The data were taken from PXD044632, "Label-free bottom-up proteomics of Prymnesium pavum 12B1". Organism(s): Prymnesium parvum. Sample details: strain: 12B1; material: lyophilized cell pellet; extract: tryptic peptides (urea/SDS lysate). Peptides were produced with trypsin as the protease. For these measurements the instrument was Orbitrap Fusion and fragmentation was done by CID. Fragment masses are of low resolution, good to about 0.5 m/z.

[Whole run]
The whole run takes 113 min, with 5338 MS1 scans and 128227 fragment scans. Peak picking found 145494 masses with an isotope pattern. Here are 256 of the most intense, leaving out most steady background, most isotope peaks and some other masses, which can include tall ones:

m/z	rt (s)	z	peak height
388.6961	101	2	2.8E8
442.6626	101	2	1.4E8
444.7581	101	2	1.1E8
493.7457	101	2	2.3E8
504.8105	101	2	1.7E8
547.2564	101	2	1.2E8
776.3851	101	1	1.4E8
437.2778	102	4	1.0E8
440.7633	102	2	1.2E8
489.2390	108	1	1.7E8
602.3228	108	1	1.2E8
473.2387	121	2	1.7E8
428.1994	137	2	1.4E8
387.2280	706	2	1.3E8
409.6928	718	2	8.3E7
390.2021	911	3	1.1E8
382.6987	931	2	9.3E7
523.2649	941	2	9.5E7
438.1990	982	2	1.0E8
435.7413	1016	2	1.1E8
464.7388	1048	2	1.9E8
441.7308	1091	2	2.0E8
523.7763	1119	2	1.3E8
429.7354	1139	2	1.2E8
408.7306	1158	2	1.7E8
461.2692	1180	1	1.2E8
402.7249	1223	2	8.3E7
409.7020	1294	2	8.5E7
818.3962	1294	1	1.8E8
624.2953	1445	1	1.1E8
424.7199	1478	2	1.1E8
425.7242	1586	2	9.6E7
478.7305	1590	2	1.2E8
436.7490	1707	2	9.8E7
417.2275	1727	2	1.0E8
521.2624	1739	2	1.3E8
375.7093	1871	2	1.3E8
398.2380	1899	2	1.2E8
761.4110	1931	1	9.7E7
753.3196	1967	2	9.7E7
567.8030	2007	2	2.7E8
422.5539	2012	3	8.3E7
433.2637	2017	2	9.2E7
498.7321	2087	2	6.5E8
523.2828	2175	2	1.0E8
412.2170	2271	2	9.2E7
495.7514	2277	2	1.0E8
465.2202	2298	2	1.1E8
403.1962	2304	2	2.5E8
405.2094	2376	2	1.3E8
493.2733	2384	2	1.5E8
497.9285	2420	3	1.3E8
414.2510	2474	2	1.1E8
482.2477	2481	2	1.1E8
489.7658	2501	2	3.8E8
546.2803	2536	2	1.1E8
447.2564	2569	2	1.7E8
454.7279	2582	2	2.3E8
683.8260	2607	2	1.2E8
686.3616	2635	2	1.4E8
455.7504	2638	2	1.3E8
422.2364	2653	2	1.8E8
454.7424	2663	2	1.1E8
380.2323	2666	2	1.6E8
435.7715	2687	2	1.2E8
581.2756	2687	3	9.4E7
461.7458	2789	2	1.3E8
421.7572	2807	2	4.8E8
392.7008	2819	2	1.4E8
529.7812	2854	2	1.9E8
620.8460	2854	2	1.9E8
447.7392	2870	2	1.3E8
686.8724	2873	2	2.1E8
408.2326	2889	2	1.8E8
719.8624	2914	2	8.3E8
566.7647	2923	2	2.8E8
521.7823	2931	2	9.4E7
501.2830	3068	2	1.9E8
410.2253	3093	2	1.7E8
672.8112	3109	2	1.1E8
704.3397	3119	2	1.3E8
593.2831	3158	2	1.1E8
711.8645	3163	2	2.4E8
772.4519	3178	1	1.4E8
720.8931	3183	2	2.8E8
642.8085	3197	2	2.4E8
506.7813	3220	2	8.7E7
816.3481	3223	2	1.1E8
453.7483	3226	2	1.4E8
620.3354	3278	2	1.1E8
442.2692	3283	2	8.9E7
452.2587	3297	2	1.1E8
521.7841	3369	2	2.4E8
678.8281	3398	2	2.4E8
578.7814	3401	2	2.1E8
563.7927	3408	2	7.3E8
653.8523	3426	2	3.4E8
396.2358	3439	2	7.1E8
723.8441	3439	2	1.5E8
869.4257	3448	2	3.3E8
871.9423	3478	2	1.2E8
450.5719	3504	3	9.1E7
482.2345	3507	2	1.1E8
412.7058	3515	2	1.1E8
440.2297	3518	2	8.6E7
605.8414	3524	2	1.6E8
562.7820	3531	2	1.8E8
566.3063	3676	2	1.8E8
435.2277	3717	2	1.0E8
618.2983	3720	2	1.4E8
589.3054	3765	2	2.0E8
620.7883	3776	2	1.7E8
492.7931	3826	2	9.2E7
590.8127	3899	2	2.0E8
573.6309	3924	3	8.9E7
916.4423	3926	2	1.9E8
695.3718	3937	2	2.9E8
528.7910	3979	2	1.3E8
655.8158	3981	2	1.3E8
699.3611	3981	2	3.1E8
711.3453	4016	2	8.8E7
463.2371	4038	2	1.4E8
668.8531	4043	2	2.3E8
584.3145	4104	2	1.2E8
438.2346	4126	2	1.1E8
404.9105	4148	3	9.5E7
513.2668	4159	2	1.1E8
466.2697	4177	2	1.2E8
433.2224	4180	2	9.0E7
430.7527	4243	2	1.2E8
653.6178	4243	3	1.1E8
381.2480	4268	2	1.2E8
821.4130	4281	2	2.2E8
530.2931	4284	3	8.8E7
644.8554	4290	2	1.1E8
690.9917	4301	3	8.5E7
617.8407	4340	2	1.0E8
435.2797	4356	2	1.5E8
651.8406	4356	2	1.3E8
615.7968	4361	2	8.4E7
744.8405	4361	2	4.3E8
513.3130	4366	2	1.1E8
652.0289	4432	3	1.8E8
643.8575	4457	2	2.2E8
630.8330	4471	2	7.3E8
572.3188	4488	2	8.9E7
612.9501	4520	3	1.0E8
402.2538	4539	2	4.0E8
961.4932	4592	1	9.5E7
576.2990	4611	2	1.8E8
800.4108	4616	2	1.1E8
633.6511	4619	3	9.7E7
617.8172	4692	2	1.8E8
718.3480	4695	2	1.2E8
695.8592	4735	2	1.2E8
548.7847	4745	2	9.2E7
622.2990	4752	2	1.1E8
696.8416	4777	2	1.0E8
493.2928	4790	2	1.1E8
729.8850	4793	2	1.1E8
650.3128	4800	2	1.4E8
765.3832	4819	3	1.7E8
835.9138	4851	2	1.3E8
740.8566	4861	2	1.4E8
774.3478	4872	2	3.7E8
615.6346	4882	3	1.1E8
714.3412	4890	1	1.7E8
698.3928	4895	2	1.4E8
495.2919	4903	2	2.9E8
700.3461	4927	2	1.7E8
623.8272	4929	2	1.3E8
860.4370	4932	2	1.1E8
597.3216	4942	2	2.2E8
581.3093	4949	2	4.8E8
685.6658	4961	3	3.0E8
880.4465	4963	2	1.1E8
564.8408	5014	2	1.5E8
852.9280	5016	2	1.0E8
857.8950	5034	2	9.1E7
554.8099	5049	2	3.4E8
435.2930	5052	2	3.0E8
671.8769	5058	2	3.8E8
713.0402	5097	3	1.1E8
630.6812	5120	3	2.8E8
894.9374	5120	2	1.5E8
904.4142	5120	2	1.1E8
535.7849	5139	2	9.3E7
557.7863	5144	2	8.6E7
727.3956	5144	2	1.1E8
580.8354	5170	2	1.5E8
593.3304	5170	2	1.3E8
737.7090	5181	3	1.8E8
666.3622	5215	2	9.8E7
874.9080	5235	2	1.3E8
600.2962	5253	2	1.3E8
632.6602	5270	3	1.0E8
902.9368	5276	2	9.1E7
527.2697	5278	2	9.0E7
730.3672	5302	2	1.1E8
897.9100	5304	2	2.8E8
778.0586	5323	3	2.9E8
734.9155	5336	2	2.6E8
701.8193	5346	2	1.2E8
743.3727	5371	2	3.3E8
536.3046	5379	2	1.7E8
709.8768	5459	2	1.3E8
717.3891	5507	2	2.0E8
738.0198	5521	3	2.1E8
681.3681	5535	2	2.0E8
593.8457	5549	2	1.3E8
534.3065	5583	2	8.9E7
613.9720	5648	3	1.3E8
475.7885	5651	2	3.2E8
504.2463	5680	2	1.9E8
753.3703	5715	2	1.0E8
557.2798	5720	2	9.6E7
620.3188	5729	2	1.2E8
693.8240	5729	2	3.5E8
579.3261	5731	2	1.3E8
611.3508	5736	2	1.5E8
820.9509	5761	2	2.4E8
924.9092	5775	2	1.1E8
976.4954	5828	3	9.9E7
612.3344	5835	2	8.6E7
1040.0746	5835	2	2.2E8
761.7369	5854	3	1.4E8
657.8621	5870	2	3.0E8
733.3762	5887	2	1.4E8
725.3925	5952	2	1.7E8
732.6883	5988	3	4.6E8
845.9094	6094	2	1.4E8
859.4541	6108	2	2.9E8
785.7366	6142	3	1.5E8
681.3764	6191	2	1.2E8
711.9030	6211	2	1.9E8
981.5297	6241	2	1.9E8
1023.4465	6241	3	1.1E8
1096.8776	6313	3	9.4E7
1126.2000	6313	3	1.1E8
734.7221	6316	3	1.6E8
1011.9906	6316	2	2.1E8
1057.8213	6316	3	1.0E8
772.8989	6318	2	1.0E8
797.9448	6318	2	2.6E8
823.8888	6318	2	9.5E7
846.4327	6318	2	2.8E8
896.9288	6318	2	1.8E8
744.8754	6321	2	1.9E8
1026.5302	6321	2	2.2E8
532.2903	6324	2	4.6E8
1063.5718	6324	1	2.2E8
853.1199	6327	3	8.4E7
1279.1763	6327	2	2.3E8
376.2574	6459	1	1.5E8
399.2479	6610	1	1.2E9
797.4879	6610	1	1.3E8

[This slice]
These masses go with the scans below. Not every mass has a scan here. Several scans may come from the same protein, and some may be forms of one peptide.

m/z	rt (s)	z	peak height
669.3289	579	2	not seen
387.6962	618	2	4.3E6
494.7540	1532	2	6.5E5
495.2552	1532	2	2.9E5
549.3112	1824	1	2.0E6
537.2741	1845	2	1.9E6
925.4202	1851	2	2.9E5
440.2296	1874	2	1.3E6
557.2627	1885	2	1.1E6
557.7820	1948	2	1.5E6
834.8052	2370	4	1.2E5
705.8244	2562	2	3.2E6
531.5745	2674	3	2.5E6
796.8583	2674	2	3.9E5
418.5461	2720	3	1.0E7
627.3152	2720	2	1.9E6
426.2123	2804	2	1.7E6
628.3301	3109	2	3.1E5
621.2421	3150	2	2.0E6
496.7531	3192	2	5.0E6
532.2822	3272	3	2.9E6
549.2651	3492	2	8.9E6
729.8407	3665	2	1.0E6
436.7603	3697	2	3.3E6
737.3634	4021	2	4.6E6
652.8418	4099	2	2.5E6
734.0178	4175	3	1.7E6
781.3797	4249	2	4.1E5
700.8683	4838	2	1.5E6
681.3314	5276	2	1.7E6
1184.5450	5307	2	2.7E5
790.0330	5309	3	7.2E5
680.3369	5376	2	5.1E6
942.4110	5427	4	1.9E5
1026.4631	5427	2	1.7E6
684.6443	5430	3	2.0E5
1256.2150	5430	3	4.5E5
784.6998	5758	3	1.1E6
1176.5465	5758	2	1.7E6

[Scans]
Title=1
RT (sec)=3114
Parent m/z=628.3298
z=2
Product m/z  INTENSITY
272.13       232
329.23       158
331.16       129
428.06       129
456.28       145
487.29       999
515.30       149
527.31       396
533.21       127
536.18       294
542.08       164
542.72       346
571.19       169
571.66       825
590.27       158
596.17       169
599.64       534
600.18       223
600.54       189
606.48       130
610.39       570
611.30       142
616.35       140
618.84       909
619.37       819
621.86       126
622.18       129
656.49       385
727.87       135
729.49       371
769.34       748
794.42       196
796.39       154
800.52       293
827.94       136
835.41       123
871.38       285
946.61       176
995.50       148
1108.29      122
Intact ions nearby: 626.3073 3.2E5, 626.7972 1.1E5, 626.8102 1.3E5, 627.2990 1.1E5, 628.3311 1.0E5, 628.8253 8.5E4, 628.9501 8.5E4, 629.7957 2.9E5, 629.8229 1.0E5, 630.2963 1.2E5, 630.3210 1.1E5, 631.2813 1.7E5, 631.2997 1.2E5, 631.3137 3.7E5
What it could be:
- LAAEAAELPSGAR (99%)
Source protein: SET domain-containing protein (AB1Y20_001860, A0AB34J8Y6)
Annotated peaks:
y5 487.29
y6 600.18
y7 729.49
y8 800.52
y9 871.38
y12^2 571.66
b5 456.28
b6 527.31
b7 656.49
b8 769.34
precursor-H2O^2 618.84

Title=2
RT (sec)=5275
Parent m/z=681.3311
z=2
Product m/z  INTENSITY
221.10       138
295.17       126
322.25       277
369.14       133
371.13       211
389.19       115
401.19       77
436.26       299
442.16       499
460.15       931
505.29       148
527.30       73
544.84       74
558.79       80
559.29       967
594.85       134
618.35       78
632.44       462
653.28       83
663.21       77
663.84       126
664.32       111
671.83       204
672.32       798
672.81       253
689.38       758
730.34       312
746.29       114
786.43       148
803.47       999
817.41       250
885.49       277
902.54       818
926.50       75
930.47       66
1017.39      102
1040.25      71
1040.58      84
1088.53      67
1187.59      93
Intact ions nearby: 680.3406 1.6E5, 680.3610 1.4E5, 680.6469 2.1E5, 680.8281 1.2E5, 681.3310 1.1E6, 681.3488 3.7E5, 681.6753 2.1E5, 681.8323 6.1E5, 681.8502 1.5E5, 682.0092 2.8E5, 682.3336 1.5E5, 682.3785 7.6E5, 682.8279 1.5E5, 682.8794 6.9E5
What it could be:
- [Acetyl]-MNTAVNGPVNFR (99%)
Source protein: Protein kinase domain-containing protein (AB1Y20_010448, A0AB34INQ3)
Annotated peaks:
y2 322.25
y3 436.26
y5 632.44
y6 689.38
y7 803.47
y8 902.54
y11^2 594.85
b3 389.19
b4 460.15
b5 559.29
b7 730.34
b9 926.50
b10 1040.58
b11 1187.59
y7-NH3 786.43
y8-NH3 885.49
b3-H2O 371.13
b4-H2O 442.16
precursor-H2O^2 672.32

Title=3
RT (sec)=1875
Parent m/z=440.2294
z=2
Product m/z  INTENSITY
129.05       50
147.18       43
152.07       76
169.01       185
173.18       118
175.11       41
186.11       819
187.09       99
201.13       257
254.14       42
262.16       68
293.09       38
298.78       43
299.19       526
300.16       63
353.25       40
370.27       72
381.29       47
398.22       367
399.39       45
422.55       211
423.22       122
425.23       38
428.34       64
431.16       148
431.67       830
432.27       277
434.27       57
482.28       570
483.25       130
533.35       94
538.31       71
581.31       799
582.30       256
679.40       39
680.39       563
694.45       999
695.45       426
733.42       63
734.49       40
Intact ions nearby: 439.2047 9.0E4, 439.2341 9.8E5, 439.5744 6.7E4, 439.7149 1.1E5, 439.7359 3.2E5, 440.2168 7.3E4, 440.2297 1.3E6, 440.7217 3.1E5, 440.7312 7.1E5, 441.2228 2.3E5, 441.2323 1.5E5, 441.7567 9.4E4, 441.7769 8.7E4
What it could be:
- GQLVGYDK (99%)
Source protein: Protein kinase domain-containing protein (AB1Y20_010448, A0AB34INQ3)
Annotated peaks:
y1 147.18
y2 262.16
y3 425.23
y4 482.28
y5 581.31
y6 694.45
b2 186.11
b3 299.19
b4 398.22
b7 733.42
y1-H2O 129.05
b2-NH3 169.01
b4-NH3 381.29
a4 370.27
precursor-H2O^2 431.67
b4 isotope 399.39
y4 isotope 483.25
y5 isotope 582.30
y6 isotope 695.45

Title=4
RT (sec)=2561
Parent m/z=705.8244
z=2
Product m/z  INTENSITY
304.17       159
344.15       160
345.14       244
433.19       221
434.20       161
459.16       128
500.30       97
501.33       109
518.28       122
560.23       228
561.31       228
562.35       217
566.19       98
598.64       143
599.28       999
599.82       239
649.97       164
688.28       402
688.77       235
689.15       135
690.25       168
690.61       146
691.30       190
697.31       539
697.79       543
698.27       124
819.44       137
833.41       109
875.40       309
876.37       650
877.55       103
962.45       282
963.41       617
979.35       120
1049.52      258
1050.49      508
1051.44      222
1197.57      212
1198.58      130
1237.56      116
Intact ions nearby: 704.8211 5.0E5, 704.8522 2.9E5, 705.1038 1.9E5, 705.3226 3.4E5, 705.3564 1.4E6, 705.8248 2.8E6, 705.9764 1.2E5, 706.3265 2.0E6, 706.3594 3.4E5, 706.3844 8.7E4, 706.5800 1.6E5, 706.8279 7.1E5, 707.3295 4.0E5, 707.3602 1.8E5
What it could be:
- LTFSSGQEQEER (99%)
Source protein: Protein kinase domain-containing protein (AB1Y20_010448, A0AB34INQ3)
Annotated peaks:
y2 304.17
y3 433.19
y4 561.31
y5 690.25
y7 875.40
y8 962.45
y9 1049.52
b3-H2O 344.15
b5-H2O 518.28
b8-NH3 833.41
precursor-H2O^2 697.31
precursor-NH3^2 697.79

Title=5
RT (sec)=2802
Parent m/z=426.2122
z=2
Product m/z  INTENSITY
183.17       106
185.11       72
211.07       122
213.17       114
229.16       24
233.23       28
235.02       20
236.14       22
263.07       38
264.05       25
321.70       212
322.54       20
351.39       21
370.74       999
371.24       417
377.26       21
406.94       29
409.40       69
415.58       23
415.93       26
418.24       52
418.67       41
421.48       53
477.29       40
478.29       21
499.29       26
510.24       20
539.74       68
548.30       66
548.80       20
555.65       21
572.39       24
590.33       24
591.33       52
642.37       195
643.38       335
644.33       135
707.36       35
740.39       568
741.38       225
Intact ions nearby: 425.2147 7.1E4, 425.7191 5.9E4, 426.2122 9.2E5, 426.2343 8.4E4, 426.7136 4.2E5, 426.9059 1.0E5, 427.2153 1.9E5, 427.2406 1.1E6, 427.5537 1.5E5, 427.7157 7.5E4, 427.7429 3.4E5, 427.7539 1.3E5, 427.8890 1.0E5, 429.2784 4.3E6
What it could be: no reliable match

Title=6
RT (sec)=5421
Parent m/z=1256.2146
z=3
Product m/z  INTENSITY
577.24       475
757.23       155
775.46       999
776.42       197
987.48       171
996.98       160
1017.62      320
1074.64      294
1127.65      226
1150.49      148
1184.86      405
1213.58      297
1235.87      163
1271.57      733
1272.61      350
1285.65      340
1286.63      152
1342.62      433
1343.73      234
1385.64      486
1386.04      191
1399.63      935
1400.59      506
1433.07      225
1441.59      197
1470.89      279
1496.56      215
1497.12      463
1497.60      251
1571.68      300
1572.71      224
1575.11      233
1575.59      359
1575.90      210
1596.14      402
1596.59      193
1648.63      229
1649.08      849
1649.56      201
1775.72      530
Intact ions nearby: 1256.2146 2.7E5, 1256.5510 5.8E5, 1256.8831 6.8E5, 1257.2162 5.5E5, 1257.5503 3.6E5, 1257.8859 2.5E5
What it could be:
- IGNSVFPGHC[Carbamidomethyl]SDPTC[Carbamidomethyl]SQFGFTAGGPNGGGQPTPMMAK (90%)
Source protein: dolichyl-diphosphooligosaccharide--protein glycotransferase (AB1Y20_013171, A0AB34IKS8)
Annotated peaks:
y5 577.24
y7 775.46
y10 1017.62
y11 1074.64
y13 1285.65
y14 1342.62
y15 1399.63
y16 1470.89
y17 1571.68
y31^2 1575.59
y32^2 1649.08
b12 1271.57
b22^2 1184.86
b29^2 1433.07
b30^2 1497.12
b32^2 1596.14
b18-H2O^2 987.48
a14 1441.59
y19 or b35^2 1775.72
y7 isotope 776.42
b12 isotope 1272.61
y13 isotope 1286.63
y14 isotope 1343.73
y15 isotope 1400.59
y17 isotope 1572.71

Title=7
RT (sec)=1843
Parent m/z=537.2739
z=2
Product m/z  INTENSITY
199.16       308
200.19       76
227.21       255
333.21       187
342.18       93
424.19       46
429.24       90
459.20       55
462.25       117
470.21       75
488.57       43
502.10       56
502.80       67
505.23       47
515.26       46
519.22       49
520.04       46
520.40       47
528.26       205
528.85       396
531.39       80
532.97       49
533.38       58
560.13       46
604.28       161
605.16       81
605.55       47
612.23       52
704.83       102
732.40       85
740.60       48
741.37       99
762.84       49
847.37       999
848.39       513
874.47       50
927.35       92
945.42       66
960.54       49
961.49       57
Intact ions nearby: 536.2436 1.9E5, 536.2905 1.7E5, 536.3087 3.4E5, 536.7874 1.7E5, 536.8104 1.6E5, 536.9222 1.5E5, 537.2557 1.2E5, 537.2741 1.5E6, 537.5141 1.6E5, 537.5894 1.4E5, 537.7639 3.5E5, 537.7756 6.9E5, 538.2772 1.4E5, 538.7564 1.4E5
What it could be:
- LLDQAAEGEK (99%)
Source protein: RRM domain-containing protein (AB1Y20_023566, A0AB34JER4)
Annotated peaks:
y3 333.21
y4 462.25
y5 533.38
y6 604.28
y7 732.40
y8 847.37
y8^2 424.19
y9 960.54
b2 227.21
b3 342.18
b4 470.21
b6 612.23
b7 741.37
b9 927.35
y5-H2O 515.26
a2 199.16
precursor-H2O^2 528.26
y6 isotope 605.16
y8 isotope 848.39

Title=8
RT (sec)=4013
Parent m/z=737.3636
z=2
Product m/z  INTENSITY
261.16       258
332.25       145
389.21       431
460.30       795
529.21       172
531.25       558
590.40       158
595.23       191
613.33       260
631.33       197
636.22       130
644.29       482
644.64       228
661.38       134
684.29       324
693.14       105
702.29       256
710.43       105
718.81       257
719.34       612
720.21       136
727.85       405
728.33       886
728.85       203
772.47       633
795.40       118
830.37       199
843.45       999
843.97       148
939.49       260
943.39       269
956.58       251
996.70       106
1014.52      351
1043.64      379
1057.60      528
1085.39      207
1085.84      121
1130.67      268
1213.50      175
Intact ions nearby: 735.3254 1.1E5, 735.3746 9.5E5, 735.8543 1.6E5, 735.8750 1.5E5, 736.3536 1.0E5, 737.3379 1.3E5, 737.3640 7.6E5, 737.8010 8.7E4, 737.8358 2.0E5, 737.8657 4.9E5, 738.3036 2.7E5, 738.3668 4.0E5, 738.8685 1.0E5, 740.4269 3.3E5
What it could be:
- GGDGGSSLAQLAAGAGGK (99%)
Source protein: Eukaryotic translation initiation factor 3 subunit G (AB1Y20_009192, A0AB34K1G2)
Annotated peaks:
y3 261.16
y4 332.25
y5 389.21
y6 460.30
y7 531.25
y8 644.29
y9 772.47
y10 843.45
y11 956.58
y12 1043.64
y13 1130.67
b8 631.33
b9 702.29
b10 830.37
b11 943.39
b12 1014.52
b13 1085.39
b15 1213.50
y11-NH3 939.49
b8-H2O 613.33
b9-H2O 684.29
precursor-H2O^2 728.33

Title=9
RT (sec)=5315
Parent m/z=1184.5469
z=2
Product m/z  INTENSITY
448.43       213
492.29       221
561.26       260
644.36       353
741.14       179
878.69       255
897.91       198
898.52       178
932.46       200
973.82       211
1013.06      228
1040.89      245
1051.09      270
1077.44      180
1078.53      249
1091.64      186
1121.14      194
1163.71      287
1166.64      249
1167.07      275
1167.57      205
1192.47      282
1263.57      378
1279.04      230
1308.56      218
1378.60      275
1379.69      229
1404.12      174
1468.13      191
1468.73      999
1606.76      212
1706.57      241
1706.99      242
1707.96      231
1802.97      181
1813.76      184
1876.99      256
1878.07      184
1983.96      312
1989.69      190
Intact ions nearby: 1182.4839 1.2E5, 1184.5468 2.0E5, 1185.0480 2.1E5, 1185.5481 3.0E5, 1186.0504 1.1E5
What it could be:
- GFTDAGITNLDANEQTLDM[Oxidation]TPK (90%)
Source protein: Eukaryotic translation initiation factor 3 subunit G (AB1Y20_009192, A0AB34K1G2)
Annotated peaks:
y9 1078.53
y10 1192.47
y11 1263.57
y12 1378.60
y15 1706.99
y8-NH3 932.46
y16-NH3 1802.97
b7-H2O 644.36
y4 or b5 492.29
y17 or b18 1876.99
y12 isotope 1379.69
y15 isotope 1707.96

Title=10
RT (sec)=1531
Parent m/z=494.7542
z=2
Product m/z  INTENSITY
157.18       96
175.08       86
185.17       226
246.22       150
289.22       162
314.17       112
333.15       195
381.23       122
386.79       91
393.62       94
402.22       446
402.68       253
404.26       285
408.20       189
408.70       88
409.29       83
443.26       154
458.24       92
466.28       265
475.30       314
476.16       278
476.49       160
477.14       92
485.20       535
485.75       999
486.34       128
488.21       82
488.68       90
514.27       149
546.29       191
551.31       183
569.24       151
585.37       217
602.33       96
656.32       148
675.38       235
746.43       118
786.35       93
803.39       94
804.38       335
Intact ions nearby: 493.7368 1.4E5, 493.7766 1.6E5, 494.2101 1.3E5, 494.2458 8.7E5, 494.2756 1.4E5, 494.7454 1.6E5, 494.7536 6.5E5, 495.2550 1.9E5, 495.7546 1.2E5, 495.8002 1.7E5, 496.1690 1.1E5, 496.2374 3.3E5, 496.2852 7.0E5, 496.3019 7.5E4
What it could be:
- ALEEAAASAR (99%)
Source protein: WW domain-containing protein (AB1Y20_015454, A0AB34JX89)
Annotated peaks:
y1 175.08
y2 246.22
y3 333.15
y4 404.26
y5 475.30
y6 546.29
y7 675.38
y8 804.38
y8^2 402.68
b2 185.17
b3 314.17
b4 443.26
b5 514.27
b6 585.37
b7 656.32
y5-NH3 458.24
a2 or y1-H2O 157.18
precursor-H2O^2 485.75

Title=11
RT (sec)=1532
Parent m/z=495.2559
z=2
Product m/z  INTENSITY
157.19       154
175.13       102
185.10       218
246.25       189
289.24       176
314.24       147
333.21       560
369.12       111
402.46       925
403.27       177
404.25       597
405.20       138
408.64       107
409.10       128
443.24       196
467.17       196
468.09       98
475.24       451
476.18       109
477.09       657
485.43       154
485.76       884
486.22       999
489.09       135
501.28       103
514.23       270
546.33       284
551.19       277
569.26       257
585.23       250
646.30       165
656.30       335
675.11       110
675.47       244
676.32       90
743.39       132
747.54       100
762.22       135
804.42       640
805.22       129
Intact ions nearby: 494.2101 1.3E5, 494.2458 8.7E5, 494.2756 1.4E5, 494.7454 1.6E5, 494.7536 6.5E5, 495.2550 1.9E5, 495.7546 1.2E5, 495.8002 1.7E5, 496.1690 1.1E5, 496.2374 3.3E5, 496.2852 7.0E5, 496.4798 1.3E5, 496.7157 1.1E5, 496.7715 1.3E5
What it could be:
- ALEEAAASAR as its M+1 isotope (99%)
Source protein: WW domain-containing protein (AB1Y20_015454, A0AB34JX89)
Annotated peaks:
y1 175.13
y2 246.25
y3 333.21
y4 404.25
y5 475.24
y6 546.33
y7 675.47
y8 804.42
b2 185.10
b3 314.24
b4 443.24
b5 514.23
b6 585.23
b7 656.30
b8 743.39
a2 157.19
precursor-H2O^2 485.76
y4 isotope 405.20
y5 isotope 476.18
y7 isotope 676.32

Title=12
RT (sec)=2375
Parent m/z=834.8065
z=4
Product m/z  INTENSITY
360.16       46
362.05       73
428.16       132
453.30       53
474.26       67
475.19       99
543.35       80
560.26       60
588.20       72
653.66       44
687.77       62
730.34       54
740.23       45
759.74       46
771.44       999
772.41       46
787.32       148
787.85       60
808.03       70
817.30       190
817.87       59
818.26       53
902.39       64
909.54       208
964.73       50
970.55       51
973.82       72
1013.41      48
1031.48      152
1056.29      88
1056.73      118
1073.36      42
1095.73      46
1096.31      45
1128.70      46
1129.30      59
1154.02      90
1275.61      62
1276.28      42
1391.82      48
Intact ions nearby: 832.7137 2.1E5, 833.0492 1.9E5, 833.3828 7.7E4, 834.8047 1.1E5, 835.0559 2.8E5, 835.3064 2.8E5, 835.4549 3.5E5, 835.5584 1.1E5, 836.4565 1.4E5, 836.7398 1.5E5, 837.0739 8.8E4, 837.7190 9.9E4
What it could be:
- VASAVDDEDEDEDEDEDEDEDEEDERHR (90%)
Source protein: PSI domain-containing protein (AB1Y20_022861, A0AB34JCD5)
Annotated peaks:
y7 970.55
y14^2 909.54
y15^2 973.82
y26^3 1056.29
b5 428.16
b6 543.35
b9 902.39
b10 1031.48
b15^2 817.87
b10-H2O 1013.41
b8 or y12^2 787.32

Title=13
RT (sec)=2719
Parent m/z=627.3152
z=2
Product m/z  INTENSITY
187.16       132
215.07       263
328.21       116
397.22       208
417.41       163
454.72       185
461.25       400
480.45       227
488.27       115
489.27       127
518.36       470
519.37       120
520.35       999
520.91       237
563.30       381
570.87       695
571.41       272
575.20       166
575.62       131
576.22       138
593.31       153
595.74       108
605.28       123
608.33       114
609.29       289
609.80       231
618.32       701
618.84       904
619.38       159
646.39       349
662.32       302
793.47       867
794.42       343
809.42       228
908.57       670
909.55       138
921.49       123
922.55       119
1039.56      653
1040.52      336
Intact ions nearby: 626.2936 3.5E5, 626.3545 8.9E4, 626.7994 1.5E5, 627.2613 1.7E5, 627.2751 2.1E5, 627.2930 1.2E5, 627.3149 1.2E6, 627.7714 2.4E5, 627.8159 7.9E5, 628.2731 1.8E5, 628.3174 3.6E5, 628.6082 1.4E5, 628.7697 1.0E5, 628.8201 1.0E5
What it could be:
- LTMDFQTNKR (99%)
Source protein: 40S ribosomal protein S17 (AB1Y20_008200, A0AB34IVW9)
Annotated peaks:
y3 417.41
y4 518.36
y5 646.39
y6 793.47
y6^2 397.22
y7 908.57
y7^2 454.72
y8 1039.56
y8^2 520.35
y9^2 570.87
b2 215.07
b4 461.25
b5 608.33
b3-H2O 328.21
a2 187.16
a7 809.42
precursor-H2O^2 618.32
y4 isotope 519.37
y6 isotope 794.42
y7 isotope 909.55
y8 isotope 1040.52

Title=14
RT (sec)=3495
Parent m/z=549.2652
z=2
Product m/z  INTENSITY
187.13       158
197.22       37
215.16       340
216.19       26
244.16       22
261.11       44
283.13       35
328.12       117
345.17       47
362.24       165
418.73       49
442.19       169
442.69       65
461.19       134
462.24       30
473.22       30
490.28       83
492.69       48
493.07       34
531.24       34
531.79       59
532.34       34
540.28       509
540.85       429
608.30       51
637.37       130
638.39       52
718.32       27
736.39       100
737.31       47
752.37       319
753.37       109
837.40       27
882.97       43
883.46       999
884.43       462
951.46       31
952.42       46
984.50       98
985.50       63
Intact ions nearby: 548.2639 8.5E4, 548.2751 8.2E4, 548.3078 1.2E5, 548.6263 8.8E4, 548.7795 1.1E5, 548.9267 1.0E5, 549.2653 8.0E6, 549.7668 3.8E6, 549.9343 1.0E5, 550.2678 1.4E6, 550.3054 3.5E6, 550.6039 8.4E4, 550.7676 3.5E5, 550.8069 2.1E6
Relative to scan 13, this peptide measures about 156.10 Da lighter. Shared peaks include that scan's b2, b4 and b5. Shifted by that mass: that scan's y3 to 261.11 (y2 here), y4 to 362.24 (y3 here), y5 to 490.28 (y4 here), y6 to 637.37 (y5 here), y7 to 752.37 (y6 here).
What it could be:
- LTMDFQTNK (99%)
Source protein: 40S ribosomal protein S17 (AB1Y20_008200, A0AB34IVW9)
Annotated peaks:
y2 261.11
y3 362.24
y4 490.28
y5 637.37
y6 752.37
y7 883.46
y7^2 442.19
y8 984.50
y8^2 492.69
b2 215.16
b4 461.19
b5 608.30
b6 736.39
b7 837.40
b8 951.46
y2-NH3 244.16
y3-NH3 345.17
y4-NH3 473.22
b2-H2O 197.22
b3-H2O 328.12
b6-H2O 718.32
a2 187.13
precursor-H2O^2 540.28
b4 isotope 462.24
y5 isotope 638.39
b6 isotope 737.31
y6 isotope 753.37
y7 isotope 884.43
y8 isotope 985.50

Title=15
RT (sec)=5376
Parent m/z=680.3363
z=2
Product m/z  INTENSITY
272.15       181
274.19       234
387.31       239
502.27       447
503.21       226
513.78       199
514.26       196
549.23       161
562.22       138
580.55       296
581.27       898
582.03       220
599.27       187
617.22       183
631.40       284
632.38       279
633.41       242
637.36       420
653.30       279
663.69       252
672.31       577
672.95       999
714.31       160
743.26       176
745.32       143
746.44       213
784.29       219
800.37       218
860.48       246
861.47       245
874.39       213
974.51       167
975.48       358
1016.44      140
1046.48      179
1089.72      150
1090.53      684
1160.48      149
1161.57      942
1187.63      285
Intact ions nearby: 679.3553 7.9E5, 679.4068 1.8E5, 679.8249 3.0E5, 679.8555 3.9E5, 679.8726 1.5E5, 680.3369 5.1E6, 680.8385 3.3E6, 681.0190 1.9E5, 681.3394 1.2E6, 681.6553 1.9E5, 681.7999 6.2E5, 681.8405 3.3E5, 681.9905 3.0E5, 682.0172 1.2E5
What it could be:
- SLADNDLEDLVR (99%)
Source protein: Protein kinase domain-containing protein (AB1Y20_010448, A0AB34INQ3)
Annotated peaks:
y2 274.19
y4 502.27
y5 631.40
y10^2 580.55
b3 272.15
b6-NH3 599.27
y3 or b4 387.31
precursor-NH3^2 672.31

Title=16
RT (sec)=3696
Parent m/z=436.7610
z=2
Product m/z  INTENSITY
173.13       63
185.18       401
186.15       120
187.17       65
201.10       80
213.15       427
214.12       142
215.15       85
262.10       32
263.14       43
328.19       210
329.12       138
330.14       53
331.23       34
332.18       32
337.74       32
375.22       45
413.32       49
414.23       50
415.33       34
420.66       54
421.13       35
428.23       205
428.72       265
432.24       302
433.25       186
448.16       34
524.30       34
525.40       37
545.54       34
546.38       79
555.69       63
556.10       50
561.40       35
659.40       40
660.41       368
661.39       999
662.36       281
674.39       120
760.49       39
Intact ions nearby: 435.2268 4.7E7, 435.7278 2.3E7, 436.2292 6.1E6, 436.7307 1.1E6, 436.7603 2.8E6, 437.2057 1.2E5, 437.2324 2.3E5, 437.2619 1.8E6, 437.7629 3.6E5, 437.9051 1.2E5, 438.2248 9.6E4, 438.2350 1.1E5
What it could be:
- IVDLGLSR (99%)
Source protein: Protein kinase domain-containing protein (AB1Y20_010448, A0AB34INQ3)
Annotated peaks:
y2 262.10
y3 375.22
y4 432.24
y6 660.41
b2 213.15
b3 328.19
y4-H2O 414.23
a2 185.18
a4 413.32
precursor-NH3^2 428.72

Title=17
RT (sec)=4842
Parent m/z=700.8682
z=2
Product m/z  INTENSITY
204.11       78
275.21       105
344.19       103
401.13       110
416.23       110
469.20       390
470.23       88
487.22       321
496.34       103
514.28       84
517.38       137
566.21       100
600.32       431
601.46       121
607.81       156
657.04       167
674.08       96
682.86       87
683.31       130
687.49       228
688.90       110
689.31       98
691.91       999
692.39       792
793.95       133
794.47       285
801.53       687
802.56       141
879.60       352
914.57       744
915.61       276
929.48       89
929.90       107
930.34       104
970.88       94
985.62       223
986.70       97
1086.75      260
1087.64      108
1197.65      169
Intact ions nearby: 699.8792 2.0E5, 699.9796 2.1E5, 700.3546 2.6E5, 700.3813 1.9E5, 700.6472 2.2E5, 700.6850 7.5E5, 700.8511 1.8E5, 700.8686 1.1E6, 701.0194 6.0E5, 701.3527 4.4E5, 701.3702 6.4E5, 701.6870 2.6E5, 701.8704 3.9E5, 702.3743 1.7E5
What it could be:
- DAQTAINGLELAGK (99%)
Source protein: RRM domain-containing protein (AB1Y20_023566, A0AB34JER4)
Annotated peaks:
y2 204.11
y3 275.21
y5 517.38
y7 687.49
y7^2 344.19
y8 801.53
y9 914.57
y10 985.62
y11 1086.75
y12^2 607.81
b4 416.23
b5 487.22
b6 600.32
b12 1197.65
b5-H2O 469.20
precursor-H2O^2 691.91
b6 isotope 601.46
y8 isotope 802.56
y9 isotope 915.61
y10 isotope 986.70
y11 isotope 1087.64

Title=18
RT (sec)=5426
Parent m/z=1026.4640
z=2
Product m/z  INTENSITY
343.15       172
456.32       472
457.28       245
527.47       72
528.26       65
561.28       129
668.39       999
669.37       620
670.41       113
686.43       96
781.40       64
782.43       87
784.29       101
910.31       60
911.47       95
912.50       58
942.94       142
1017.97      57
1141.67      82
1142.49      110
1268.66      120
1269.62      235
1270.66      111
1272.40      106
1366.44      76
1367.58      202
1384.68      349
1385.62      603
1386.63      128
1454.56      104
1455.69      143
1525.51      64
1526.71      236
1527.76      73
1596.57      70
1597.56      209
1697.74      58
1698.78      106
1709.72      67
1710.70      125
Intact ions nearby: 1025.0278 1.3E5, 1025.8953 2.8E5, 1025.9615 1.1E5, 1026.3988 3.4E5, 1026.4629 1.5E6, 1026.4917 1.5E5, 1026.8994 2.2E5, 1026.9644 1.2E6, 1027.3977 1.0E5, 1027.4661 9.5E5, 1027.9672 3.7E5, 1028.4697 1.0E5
What it could be:
- PAWGDAGEGADDEIPDLPAR (99%)
Source protein: Eukaryotic translation initiation factor 3 subunit G (AB1Y20_009192, A0AB34K1G2)
Annotated peaks:
y3 343.15
y4 456.32
y6 668.39
y7 781.40
y12 1268.66
y14 1454.56
y17 1697.74
b8 784.29
b12 1142.49
b14 1384.68
b16 1596.57
b17 1709.72
b14-H2O 1366.44
b14-NH3 1367.58

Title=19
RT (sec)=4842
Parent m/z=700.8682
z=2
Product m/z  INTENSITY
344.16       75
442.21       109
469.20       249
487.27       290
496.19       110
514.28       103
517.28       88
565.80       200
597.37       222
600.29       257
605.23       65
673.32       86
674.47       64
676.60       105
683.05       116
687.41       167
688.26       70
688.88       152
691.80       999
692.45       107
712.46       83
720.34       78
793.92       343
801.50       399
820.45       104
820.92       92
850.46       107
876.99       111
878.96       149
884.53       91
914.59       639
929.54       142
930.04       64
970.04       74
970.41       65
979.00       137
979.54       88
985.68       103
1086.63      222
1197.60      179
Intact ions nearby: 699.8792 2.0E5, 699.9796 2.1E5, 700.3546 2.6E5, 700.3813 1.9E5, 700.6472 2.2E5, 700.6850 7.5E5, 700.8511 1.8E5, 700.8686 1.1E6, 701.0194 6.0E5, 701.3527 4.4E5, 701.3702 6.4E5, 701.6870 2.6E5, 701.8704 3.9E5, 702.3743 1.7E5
Same precursor as scan 17 and at about the same time. Shared peaks include scan 17's b12, y5, y7, y7^2, y8, y9, y10 and y11.
What it could be:
- DAQTAINGLELAGK (99%)
Source protein: RRM domain-containing protein (AB1Y20_023566, A0AB34JER4)
Annotated peaks:
y5 517.28
y7 687.41
y7^2 344.16
y8 801.50
y9 914.59
y10 985.68
y11 1086.63
b5 487.27
b6 600.29
b9 884.53
b12 1197.60
b5-H2O 469.20
precursor-H2O^2 691.80
y7 isotope 688.26

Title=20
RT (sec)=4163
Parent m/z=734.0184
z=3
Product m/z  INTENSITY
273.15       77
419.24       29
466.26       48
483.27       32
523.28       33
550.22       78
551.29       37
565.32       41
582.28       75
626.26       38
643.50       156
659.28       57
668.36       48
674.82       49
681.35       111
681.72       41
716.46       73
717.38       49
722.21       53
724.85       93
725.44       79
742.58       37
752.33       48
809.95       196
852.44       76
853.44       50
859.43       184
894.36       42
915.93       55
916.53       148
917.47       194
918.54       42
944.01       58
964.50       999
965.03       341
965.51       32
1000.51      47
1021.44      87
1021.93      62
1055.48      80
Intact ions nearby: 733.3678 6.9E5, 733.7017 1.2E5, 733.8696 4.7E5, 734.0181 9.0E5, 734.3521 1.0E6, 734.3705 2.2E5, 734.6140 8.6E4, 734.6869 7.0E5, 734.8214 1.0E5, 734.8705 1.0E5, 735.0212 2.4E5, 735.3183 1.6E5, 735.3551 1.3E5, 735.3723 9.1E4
What it could be:
- TGNPLVDSVAEHQPGSTEAYK (90%)
Source protein: dolichyl-diphosphooligosaccharide--protein glycotransferase (AB1Y20_013171, A0AB34IKS8)
Annotated peaks:
y8 852.44
y12^2 659.28
y15^2 809.95
y16^2 859.43
y17^2 915.93
y18^2 964.50
y18^3 643.50
y19^2 1021.44
b3 273.15
b5 483.27
b6 582.28
b13^2 674.82
b5-NH3 466.26
b6-NH3 565.32
y6-NH3 or y19^3 681.35
y8 isotope 853.44

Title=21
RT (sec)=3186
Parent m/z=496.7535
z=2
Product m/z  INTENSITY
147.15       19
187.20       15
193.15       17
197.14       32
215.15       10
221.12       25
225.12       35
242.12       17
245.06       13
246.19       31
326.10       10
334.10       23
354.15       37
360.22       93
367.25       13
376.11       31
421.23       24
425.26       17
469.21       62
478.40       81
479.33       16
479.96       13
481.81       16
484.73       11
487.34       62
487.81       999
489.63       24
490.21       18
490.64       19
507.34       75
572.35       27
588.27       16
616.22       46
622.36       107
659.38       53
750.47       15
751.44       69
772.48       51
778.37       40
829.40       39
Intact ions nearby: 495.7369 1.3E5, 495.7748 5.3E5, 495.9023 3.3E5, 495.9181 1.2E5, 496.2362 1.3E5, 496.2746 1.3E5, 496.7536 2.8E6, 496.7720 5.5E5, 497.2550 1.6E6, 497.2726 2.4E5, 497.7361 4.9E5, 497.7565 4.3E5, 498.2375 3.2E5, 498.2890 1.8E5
What it could be:
- QLEDFNVK (99%)
Source protein: dolichyl-diphosphooligosaccharide--protein glycotransferase (AB1Y20_013171, A0AB34IKS8)
Annotated peaks:
y1 147.15
y2 246.19
y3 360.22
y4 507.34
y5 622.36
y6 751.44
b2-NH3 225.12
b3-NH3 354.15
b4-NH3 469.21
b5-NH3 616.22
b7-NH3 829.40
precursor-H2O^2 487.81

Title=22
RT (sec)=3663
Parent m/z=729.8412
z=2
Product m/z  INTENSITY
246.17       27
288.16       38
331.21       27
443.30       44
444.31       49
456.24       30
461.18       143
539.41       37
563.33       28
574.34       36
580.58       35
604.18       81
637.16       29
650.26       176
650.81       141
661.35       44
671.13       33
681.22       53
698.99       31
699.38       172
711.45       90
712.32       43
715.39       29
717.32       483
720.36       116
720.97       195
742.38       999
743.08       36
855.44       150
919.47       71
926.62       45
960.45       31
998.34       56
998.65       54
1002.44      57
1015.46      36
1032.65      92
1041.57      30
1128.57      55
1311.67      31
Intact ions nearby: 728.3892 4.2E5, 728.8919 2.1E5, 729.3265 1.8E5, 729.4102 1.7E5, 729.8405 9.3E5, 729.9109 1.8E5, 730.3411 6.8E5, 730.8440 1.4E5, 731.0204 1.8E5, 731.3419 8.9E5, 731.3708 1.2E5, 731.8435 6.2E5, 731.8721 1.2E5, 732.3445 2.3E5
What it could be:
- DAGSSDALPAIDGNR (99%)
Source protein: Protein kinase domain-containing protein (AB1Y20_010448, A0AB34INQ3)
Annotated peaks:
y4 461.18
y5 574.34
y7 742.38
y8 855.44
y9 926.62
y10 1041.57
y11 1128.57
b4 331.21
b7 604.18
b8 717.32
b11 998.34
y4-NH3 444.31
b8-H2O 699.38
precursor-H2O^2 720.97

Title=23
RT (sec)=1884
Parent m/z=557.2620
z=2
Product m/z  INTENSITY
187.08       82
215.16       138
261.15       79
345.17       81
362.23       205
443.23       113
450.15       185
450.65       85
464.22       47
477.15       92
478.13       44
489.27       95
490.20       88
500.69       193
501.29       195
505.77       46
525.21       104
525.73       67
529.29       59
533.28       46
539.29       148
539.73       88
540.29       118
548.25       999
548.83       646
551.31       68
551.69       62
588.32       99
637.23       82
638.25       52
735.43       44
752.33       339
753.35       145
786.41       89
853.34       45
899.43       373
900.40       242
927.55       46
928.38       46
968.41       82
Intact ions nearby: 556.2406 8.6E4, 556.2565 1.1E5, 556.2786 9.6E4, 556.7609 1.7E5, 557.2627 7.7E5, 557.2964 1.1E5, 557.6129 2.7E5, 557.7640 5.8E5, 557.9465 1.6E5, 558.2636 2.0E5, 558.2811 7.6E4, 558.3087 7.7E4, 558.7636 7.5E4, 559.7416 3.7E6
Relative to scan 14, this peptide measures about 15.99 Da heavier. Shared peaks include scan 14's b2, y2, y5 and y6. Shifted by that mass, divided by the ion's charge: scan 14's b4 to 477.15, b7 to 853.34, y7 to 899.43, y7^2 to 450.15, y8^2 to 500.69.
What it could be:
- LTM[Oxidation]DFQTNK (99%)
Source protein: 40S ribosomal protein S17 (AB1Y20_008200, A0AB34IVW9)
Annotated peaks:
y2 261.15
y5 637.23
y6 752.33
y7 899.43
y7^2 450.15
y8^2 500.69
b2 215.16
b4 477.15
b7 853.34
a2 187.08
y3-NH3 or b3-NH3 345.17
y3 or b3 362.23
precursor-H2O^2 548.25
y6 isotope 753.35
y7 isotope 900.40

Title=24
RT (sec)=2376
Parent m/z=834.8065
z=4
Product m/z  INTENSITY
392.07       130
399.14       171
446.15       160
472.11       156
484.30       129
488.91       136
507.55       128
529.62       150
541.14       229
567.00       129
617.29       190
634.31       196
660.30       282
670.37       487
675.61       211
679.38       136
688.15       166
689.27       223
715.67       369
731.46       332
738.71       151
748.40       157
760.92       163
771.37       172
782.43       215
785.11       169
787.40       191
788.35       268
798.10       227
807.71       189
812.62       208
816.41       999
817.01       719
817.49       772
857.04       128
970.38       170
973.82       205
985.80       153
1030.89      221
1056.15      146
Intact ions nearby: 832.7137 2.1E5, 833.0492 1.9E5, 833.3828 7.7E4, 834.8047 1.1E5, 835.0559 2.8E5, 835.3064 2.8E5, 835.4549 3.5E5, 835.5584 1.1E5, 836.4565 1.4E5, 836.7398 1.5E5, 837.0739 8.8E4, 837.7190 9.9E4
The same precursor as scan 12 and at about the same time. Shared peaks include that scan's y7, y15^2 and y26^3.
What it could be:
- VASAVDDEDEDEDEDEDEDEDEEDERHR (60%)
Source protein: PSI domain-containing protein (AB1Y20_022861, A0AB34JCD5), if the peptide is right
Annotated peaks:
y7 970.38
y15^2 973.82
y16^3 688.15
y19^3 812.62
y26^3 1056.15
b8 787.40

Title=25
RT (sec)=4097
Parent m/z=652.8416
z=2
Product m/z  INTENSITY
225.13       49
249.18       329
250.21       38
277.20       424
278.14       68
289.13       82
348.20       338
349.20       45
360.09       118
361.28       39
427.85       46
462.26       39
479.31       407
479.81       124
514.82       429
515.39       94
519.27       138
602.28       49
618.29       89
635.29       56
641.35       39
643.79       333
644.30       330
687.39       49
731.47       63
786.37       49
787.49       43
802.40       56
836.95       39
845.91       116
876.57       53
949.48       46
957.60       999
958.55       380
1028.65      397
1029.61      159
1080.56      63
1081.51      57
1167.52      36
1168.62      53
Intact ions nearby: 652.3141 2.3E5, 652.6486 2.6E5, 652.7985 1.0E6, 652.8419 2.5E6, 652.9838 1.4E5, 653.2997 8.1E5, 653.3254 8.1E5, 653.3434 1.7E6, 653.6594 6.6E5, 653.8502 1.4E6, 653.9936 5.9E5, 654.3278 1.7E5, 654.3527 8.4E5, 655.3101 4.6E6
What it could be:
- YLAPELVQTDR (99%)
Source protein: Protein kinase domain-containing protein (AB1Y20_010448, A0AB34INQ3)
Annotated peaks:
y4 519.27
y5 618.29
y6 731.47
y8 957.60
y8^2 479.31
y9 1028.65
y9^2 514.82
b2 277.20
b3 348.20
b6 687.39
b7 786.37
a2 249.18
precursor-H2O^2 643.79
y8 isotope 958.55
y9 isotope 1029.61

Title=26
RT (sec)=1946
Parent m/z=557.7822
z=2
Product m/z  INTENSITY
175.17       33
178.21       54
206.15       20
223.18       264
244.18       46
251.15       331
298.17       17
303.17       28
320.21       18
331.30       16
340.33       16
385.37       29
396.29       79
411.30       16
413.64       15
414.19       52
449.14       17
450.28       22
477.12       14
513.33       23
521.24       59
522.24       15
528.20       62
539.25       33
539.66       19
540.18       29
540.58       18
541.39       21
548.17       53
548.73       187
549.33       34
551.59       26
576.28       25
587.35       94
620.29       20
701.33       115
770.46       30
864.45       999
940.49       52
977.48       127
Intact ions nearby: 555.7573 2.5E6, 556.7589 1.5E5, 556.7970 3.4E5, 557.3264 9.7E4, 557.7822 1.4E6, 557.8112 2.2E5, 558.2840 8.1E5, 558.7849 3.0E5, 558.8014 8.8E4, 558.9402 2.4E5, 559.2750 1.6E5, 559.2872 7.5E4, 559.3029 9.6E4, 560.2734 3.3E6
What it could be:
- HIYNPSIDR (99%)
Source protein: Eukaryotic translation initiation factor 3 subunit G (AB1Y20_009192, A0AB34K1G2)
Annotated peaks:
y1 175.17
y5 587.35
y6 701.33
y7 864.45
y8 977.48
b2 251.15
b3 414.19
b4 528.20
b8 940.49
b3-H2O 396.29
a2 223.18
precursor-H2O^2 548.73

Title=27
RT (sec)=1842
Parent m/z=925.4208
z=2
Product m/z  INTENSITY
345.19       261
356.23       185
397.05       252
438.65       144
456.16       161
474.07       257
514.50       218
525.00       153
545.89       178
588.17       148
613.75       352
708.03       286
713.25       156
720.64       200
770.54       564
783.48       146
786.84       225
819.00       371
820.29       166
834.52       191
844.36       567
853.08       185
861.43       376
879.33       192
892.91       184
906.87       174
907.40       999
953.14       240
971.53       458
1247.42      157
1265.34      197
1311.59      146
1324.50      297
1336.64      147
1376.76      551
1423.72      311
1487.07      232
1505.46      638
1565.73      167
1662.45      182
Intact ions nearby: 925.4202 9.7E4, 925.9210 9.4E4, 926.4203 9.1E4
What it could be:
- NVAAASAM[Oxidation]M[Oxidation]GGSGPAAEPTK (99%)
Source protein: RRM domain-containing protein (AB1Y20_023566, A0AB34JER4)
Annotated peaks:
y3 345.19
y4 474.07
y7 713.25
y8 770.54
y11 971.53
y13 1265.34
y14 1336.64
y15 1423.72
y17 1565.73
y17^2 783.48
y18^2 819.00
b4 356.23
b6 514.50
b9 879.33
b16 1376.76
b17 1505.46
y4-H2O 456.16
b9-H2O 861.43

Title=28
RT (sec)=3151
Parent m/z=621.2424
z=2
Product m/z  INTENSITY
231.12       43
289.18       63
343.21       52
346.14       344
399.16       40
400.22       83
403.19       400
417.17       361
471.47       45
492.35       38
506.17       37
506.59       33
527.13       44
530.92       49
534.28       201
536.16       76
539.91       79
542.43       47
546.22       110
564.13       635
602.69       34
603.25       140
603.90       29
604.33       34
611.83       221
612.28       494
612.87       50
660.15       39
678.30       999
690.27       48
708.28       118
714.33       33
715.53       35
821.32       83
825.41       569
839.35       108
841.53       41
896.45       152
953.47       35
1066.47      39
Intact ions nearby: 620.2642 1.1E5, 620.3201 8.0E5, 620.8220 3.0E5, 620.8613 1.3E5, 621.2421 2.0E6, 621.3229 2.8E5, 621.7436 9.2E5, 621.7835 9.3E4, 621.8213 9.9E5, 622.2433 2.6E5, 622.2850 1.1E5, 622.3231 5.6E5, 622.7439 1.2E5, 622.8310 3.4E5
What it could be:
- DDDAFGSMGGGGR (99%)
Source protein: Eukaryotic translation initiation factor 3 subunit G (AB1Y20_009192, A0AB34K1G2)
Annotated peaks:
y3 289.18
y5 403.19
y6 534.28
y8 678.30
y9 825.41
y10 896.45
b2 231.12
b4 417.17
b5 564.13
b7 708.28
b8 839.35
b10 953.47
b4-H2O 399.16
b4-NH3 400.22
b5-H2O 546.22
b7-H2O 690.27
b8-H2O 821.32
a5 536.16
b3 or y4 346.14
b6-H2O or y7-H2O 603.25
precursor-H2O^2 612.28

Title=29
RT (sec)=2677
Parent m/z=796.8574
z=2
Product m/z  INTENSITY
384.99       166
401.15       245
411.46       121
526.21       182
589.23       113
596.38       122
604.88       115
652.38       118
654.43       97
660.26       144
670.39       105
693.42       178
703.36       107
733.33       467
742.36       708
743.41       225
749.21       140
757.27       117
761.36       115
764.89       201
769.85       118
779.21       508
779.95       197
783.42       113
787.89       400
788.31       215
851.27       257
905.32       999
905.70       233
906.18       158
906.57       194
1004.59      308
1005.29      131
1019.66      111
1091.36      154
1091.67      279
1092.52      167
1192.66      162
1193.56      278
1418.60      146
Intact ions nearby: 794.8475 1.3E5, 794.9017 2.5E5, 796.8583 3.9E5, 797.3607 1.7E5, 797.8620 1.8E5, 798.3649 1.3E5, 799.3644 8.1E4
What it could be:
- LGDDTSVYSEDHVR (99%)
Source protein: Protein kinase domain-containing protein (AB1Y20_010448, A0AB34INQ3)
Annotated peaks:
y3 411.46
y4 526.21
y6 742.36
y7 905.32
y8 1004.59
y9 1091.67
y10 1192.66
y11^2 654.43
b4 401.15
b6 589.23
b8 851.27
b13 1418.60
b7-H2O 670.39
b12^2 or a7 660.26
precursor-H2O^2 787.89
y6 isotope 743.41
y9 isotope 1092.52

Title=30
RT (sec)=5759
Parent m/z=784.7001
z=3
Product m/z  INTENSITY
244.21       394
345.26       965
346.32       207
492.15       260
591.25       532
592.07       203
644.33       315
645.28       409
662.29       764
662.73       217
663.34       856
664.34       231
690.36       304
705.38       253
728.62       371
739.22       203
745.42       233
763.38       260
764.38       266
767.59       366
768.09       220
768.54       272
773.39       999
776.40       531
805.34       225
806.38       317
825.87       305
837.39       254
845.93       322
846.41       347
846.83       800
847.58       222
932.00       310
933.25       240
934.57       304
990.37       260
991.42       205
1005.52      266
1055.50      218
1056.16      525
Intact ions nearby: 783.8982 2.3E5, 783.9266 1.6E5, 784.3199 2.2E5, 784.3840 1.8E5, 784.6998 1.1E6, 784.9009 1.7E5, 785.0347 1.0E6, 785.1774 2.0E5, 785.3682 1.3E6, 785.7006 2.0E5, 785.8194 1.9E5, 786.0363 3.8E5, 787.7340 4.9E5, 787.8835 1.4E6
What it could be:
- GFTDAGITNLDANEQTLDMTPK (90%)
Source protein: Eukaryotic translation initiation factor 3 subunit G (AB1Y20_009192, A0AB34K1G2)
Annotated peaks:
y2 244.21
y3 345.26
y5 591.25
y7 805.34
y15^2 845.93
b5 492.15
b7 662.29
b8 763.38
b10 990.37
b7-H2O 644.33
b8-H2O 745.42
y15-NH3^2 or y15-H2O^2 837.39
y5 isotope 592.07
b10 isotope 991.42

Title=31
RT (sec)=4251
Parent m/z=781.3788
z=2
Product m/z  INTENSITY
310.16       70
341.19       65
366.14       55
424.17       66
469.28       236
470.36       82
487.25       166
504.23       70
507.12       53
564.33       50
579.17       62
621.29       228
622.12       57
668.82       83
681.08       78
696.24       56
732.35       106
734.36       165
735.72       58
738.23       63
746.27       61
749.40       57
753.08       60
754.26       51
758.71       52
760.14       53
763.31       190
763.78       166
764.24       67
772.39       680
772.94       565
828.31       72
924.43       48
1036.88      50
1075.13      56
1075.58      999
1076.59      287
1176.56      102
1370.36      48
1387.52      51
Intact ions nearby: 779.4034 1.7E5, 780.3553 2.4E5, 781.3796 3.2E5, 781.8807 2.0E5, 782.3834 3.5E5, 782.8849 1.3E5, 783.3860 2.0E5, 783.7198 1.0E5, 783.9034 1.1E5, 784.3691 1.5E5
What it could be:
- LSANTPEDLGGGGAFR (99%)
Source protein: Uncharacterized protein (AB1Y20_015295, A0AB34JXD6)
Annotated peaks:
y5 507.12
y6 564.33
y7 621.29
y8 734.36
y11 1075.58
y12 1176.56
b5 487.25
b8 828.31
b15 1387.52
b5-H2O 469.28
b7-NH3 696.24
b9-NH3 924.43
precursor-H2O^2 772.39
b5-H2O isotope 470.36
y7 isotope 622.12
y11 isotope 1076.59

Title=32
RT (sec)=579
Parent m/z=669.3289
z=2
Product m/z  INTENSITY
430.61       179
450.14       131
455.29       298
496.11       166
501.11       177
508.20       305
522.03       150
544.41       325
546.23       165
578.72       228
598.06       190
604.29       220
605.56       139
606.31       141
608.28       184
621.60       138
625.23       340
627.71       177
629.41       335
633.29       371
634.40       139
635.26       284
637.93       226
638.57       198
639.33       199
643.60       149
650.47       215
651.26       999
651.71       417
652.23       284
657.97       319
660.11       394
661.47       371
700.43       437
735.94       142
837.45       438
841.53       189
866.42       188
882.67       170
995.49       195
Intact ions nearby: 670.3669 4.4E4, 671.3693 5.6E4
What it could be:
- AAEASAHAQATGPR (99%)
Source protein: WW domain-containing protein (AB1Y20_015454, A0AB34JX89)
Annotated peaks:
y6 629.41
y7 700.43
y8 837.45
y10 995.49
precursor-H2O^2 660.11

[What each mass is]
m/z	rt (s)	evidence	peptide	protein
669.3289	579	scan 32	AAEASAHAQATGPR	WW domain-containing protein (A0AB34JX89)
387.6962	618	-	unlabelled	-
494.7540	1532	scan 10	ALEEAAASAR	WW domain-containing protein (A0AB34JX89)
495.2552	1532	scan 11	ALEEAAASAR as its M+1 isotope	WW domain-containing protein (A0AB34JX89)
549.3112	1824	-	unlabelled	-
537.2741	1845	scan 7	LLDQAAEGEK	RRM domain-containing protein (A0AB34JER4)
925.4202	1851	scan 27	NVAAASAM[Oxidation]M[Oxidation]GGSGPAAEPTK	RRM domain-containing protein (A0AB34JER4)
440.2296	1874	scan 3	GQLVGYDK	Protein kinase domain-containing protein (A0AB34INQ3)
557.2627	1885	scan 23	LTM[Oxidation]DFQTNK	40S ribosomal protein S17 (A0AB34IVW9)
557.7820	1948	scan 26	HIYNPSIDR	Eukaryotic translation initiation factor 3 subunit G (A0AB34K1G2)
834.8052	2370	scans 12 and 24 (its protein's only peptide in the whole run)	VASAVDDEDEDEDEDEDEDEDEEDERHR	PSI domain-containing protein (A0AB34JCD5) (rests on one peptide)
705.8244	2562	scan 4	LTFSSGQEQEER	Protein kinase domain-containing protein (A0AB34INQ3)
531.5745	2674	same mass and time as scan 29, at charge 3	LGDDTSVYSEDHVR	Protein kinase domain-containing protein (A0AB34INQ3)
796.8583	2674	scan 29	LGDDTSVYSEDHVR	Protein kinase domain-containing protein (A0AB34INQ3)
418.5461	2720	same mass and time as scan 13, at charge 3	LTMDFQTNKR	40S ribosomal protein S17 (A0AB34IVW9)
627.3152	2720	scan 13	LTMDFQTNKR	40S ribosomal protein S17 (A0AB34IVW9)
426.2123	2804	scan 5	unlabelled	-
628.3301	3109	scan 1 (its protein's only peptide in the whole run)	LAAEAAELPSGAR	SET domain-containing protein (A0AB34J8Y6) (rests on one peptide)
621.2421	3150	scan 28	DDDAFGSMGGGGR	Eukaryotic translation initiation factor 3 subunit G (A0AB34K1G2)
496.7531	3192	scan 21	QLEDFNVK	dolichyl-diphosphooligosaccharide--protein glycotransferase (A0AB34IKS8)
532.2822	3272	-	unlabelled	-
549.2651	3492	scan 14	LTMDFQTNK	40S ribosomal protein S17 (A0AB34IVW9)
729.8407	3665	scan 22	DAGSSDALPAIDGNR	Protein kinase domain-containing protein (A0AB34INQ3)
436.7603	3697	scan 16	IVDLGLSR	Protein kinase domain-containing protein (A0AB34INQ3)
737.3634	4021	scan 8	GGDGGSSLAQLAAGAGGK	Eukaryotic translation initiation factor 3 subunit G (A0AB34K1G2)
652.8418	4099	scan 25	YLAPELVQTDR	Protein kinase domain-containing protein (A0AB34INQ3)
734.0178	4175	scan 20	TGNPLVDSVAEHQPGSTEAYK	dolichyl-diphosphooligosaccharide--protein glycotransferase (A0AB34IKS8)
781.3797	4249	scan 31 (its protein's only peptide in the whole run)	LSANTPEDLGGGGAFR	Uncharacterized protein (A0AB34JXD6) (rests on one peptide)
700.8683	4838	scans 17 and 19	DAQTAINGLELAGK	RRM domain-containing protein (A0AB34JER4)
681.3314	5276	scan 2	[Acetyl]-MNTAVNGPVNFR	Protein kinase domain-containing protein (A0AB34INQ3)
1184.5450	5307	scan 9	GFTDAGITNLDANEQTLDM[Oxidation]TPK	Eukaryotic translation initiation factor 3 subunit G (A0AB34K1G2)
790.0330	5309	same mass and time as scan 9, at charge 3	GFTDAGITNLDANEQTLDM[Oxidation]TPK	Eukaryotic translation initiation factor 3 subunit G (A0AB34K1G2)
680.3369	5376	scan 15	SLADNDLEDLVR	Protein kinase domain-containing protein (A0AB34INQ3)
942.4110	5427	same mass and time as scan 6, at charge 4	IGNSVFPGHC[Carbamidomethyl]SDPTC[Carbamidomethyl]SQFGFTAGGPNGGGQPTPMMAK	dolichyl-diphosphooligosaccharide--protein glycotransferase (A0AB34IKS8)
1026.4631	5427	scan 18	PAWGDAGEGADDEIPDLPAR	Eukaryotic translation initiation factor 3 subunit G (A0AB34K1G2)
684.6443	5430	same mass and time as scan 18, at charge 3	PAWGDAGEGADDEIPDLPAR	Eukaryotic translation initiation factor 3 subunit G (A0AB34K1G2)
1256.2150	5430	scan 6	IGNSVFPGHC[Carbamidomethyl]SDPTC[Carbamidomethyl]SQFGFTAGGPNGGGQPTPMMAK	dolichyl-diphosphooligosaccharide--protein glycotransferase (A0AB34IKS8)
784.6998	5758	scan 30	GFTDAGITNLDANEQTLDMTPK	Eukaryotic translation initiation factor 3 subunit G (A0AB34K1G2)
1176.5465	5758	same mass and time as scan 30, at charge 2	GFTDAGITNLDANEQTLDMTPK	Eukaryotic translation initiation factor 3 subunit G (A0AB34K1G2)

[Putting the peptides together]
- Scans 2, 3, 4, 15, 16, 22, 25 and 29: 8 peptides of Protein kinase domain-containing protein (AB1Y20_010448, A0AB34INQ3). These scans cover residues 1-12, 35-46, 128-139, 181-194, 235-242, 259-277 and 401-415 of its 415 residues.
- Scans 6, 20 and 21: 3 peptides of dolichyl-diphosphooligosaccharide--protein glycotransferase (AB1Y20_013171, A0AB34IKS8). These scans cover residues 347-367, 652-688 and 772-779 of its 806 residues.
- Scans 7, 17, 19 and 27: 3 peptides of RRM domain-containing protein (AB1Y20_023566, A0AB34JER4). These scans cover residues 7-16, 218-237 and 292-305 of its 452 residues.
- Scans 8, 9, 18, 26, 28 and 30: 5 peptides of Eukaryotic translation initiation factor 3 subunit G (AB1Y20_009192, A0AB34K1G2). These scans cover residues 2-21, 88-109, 160-190 and 328-336 of its 339 residues.
- Scans 10, 11 and 32: 2 peptides of WW domain-containing protein (AB1Y20_015454, A0AB34JX89). These scans cover residues 897-906 and 970-983 of its 1137 residues.
- Scans 13, 14 and 23: 2 peptides of 40S ribosomal protein S17 (AB1Y20_008200, A0AB34IVW9). These scans cover residues 70-79 of its 185 residues.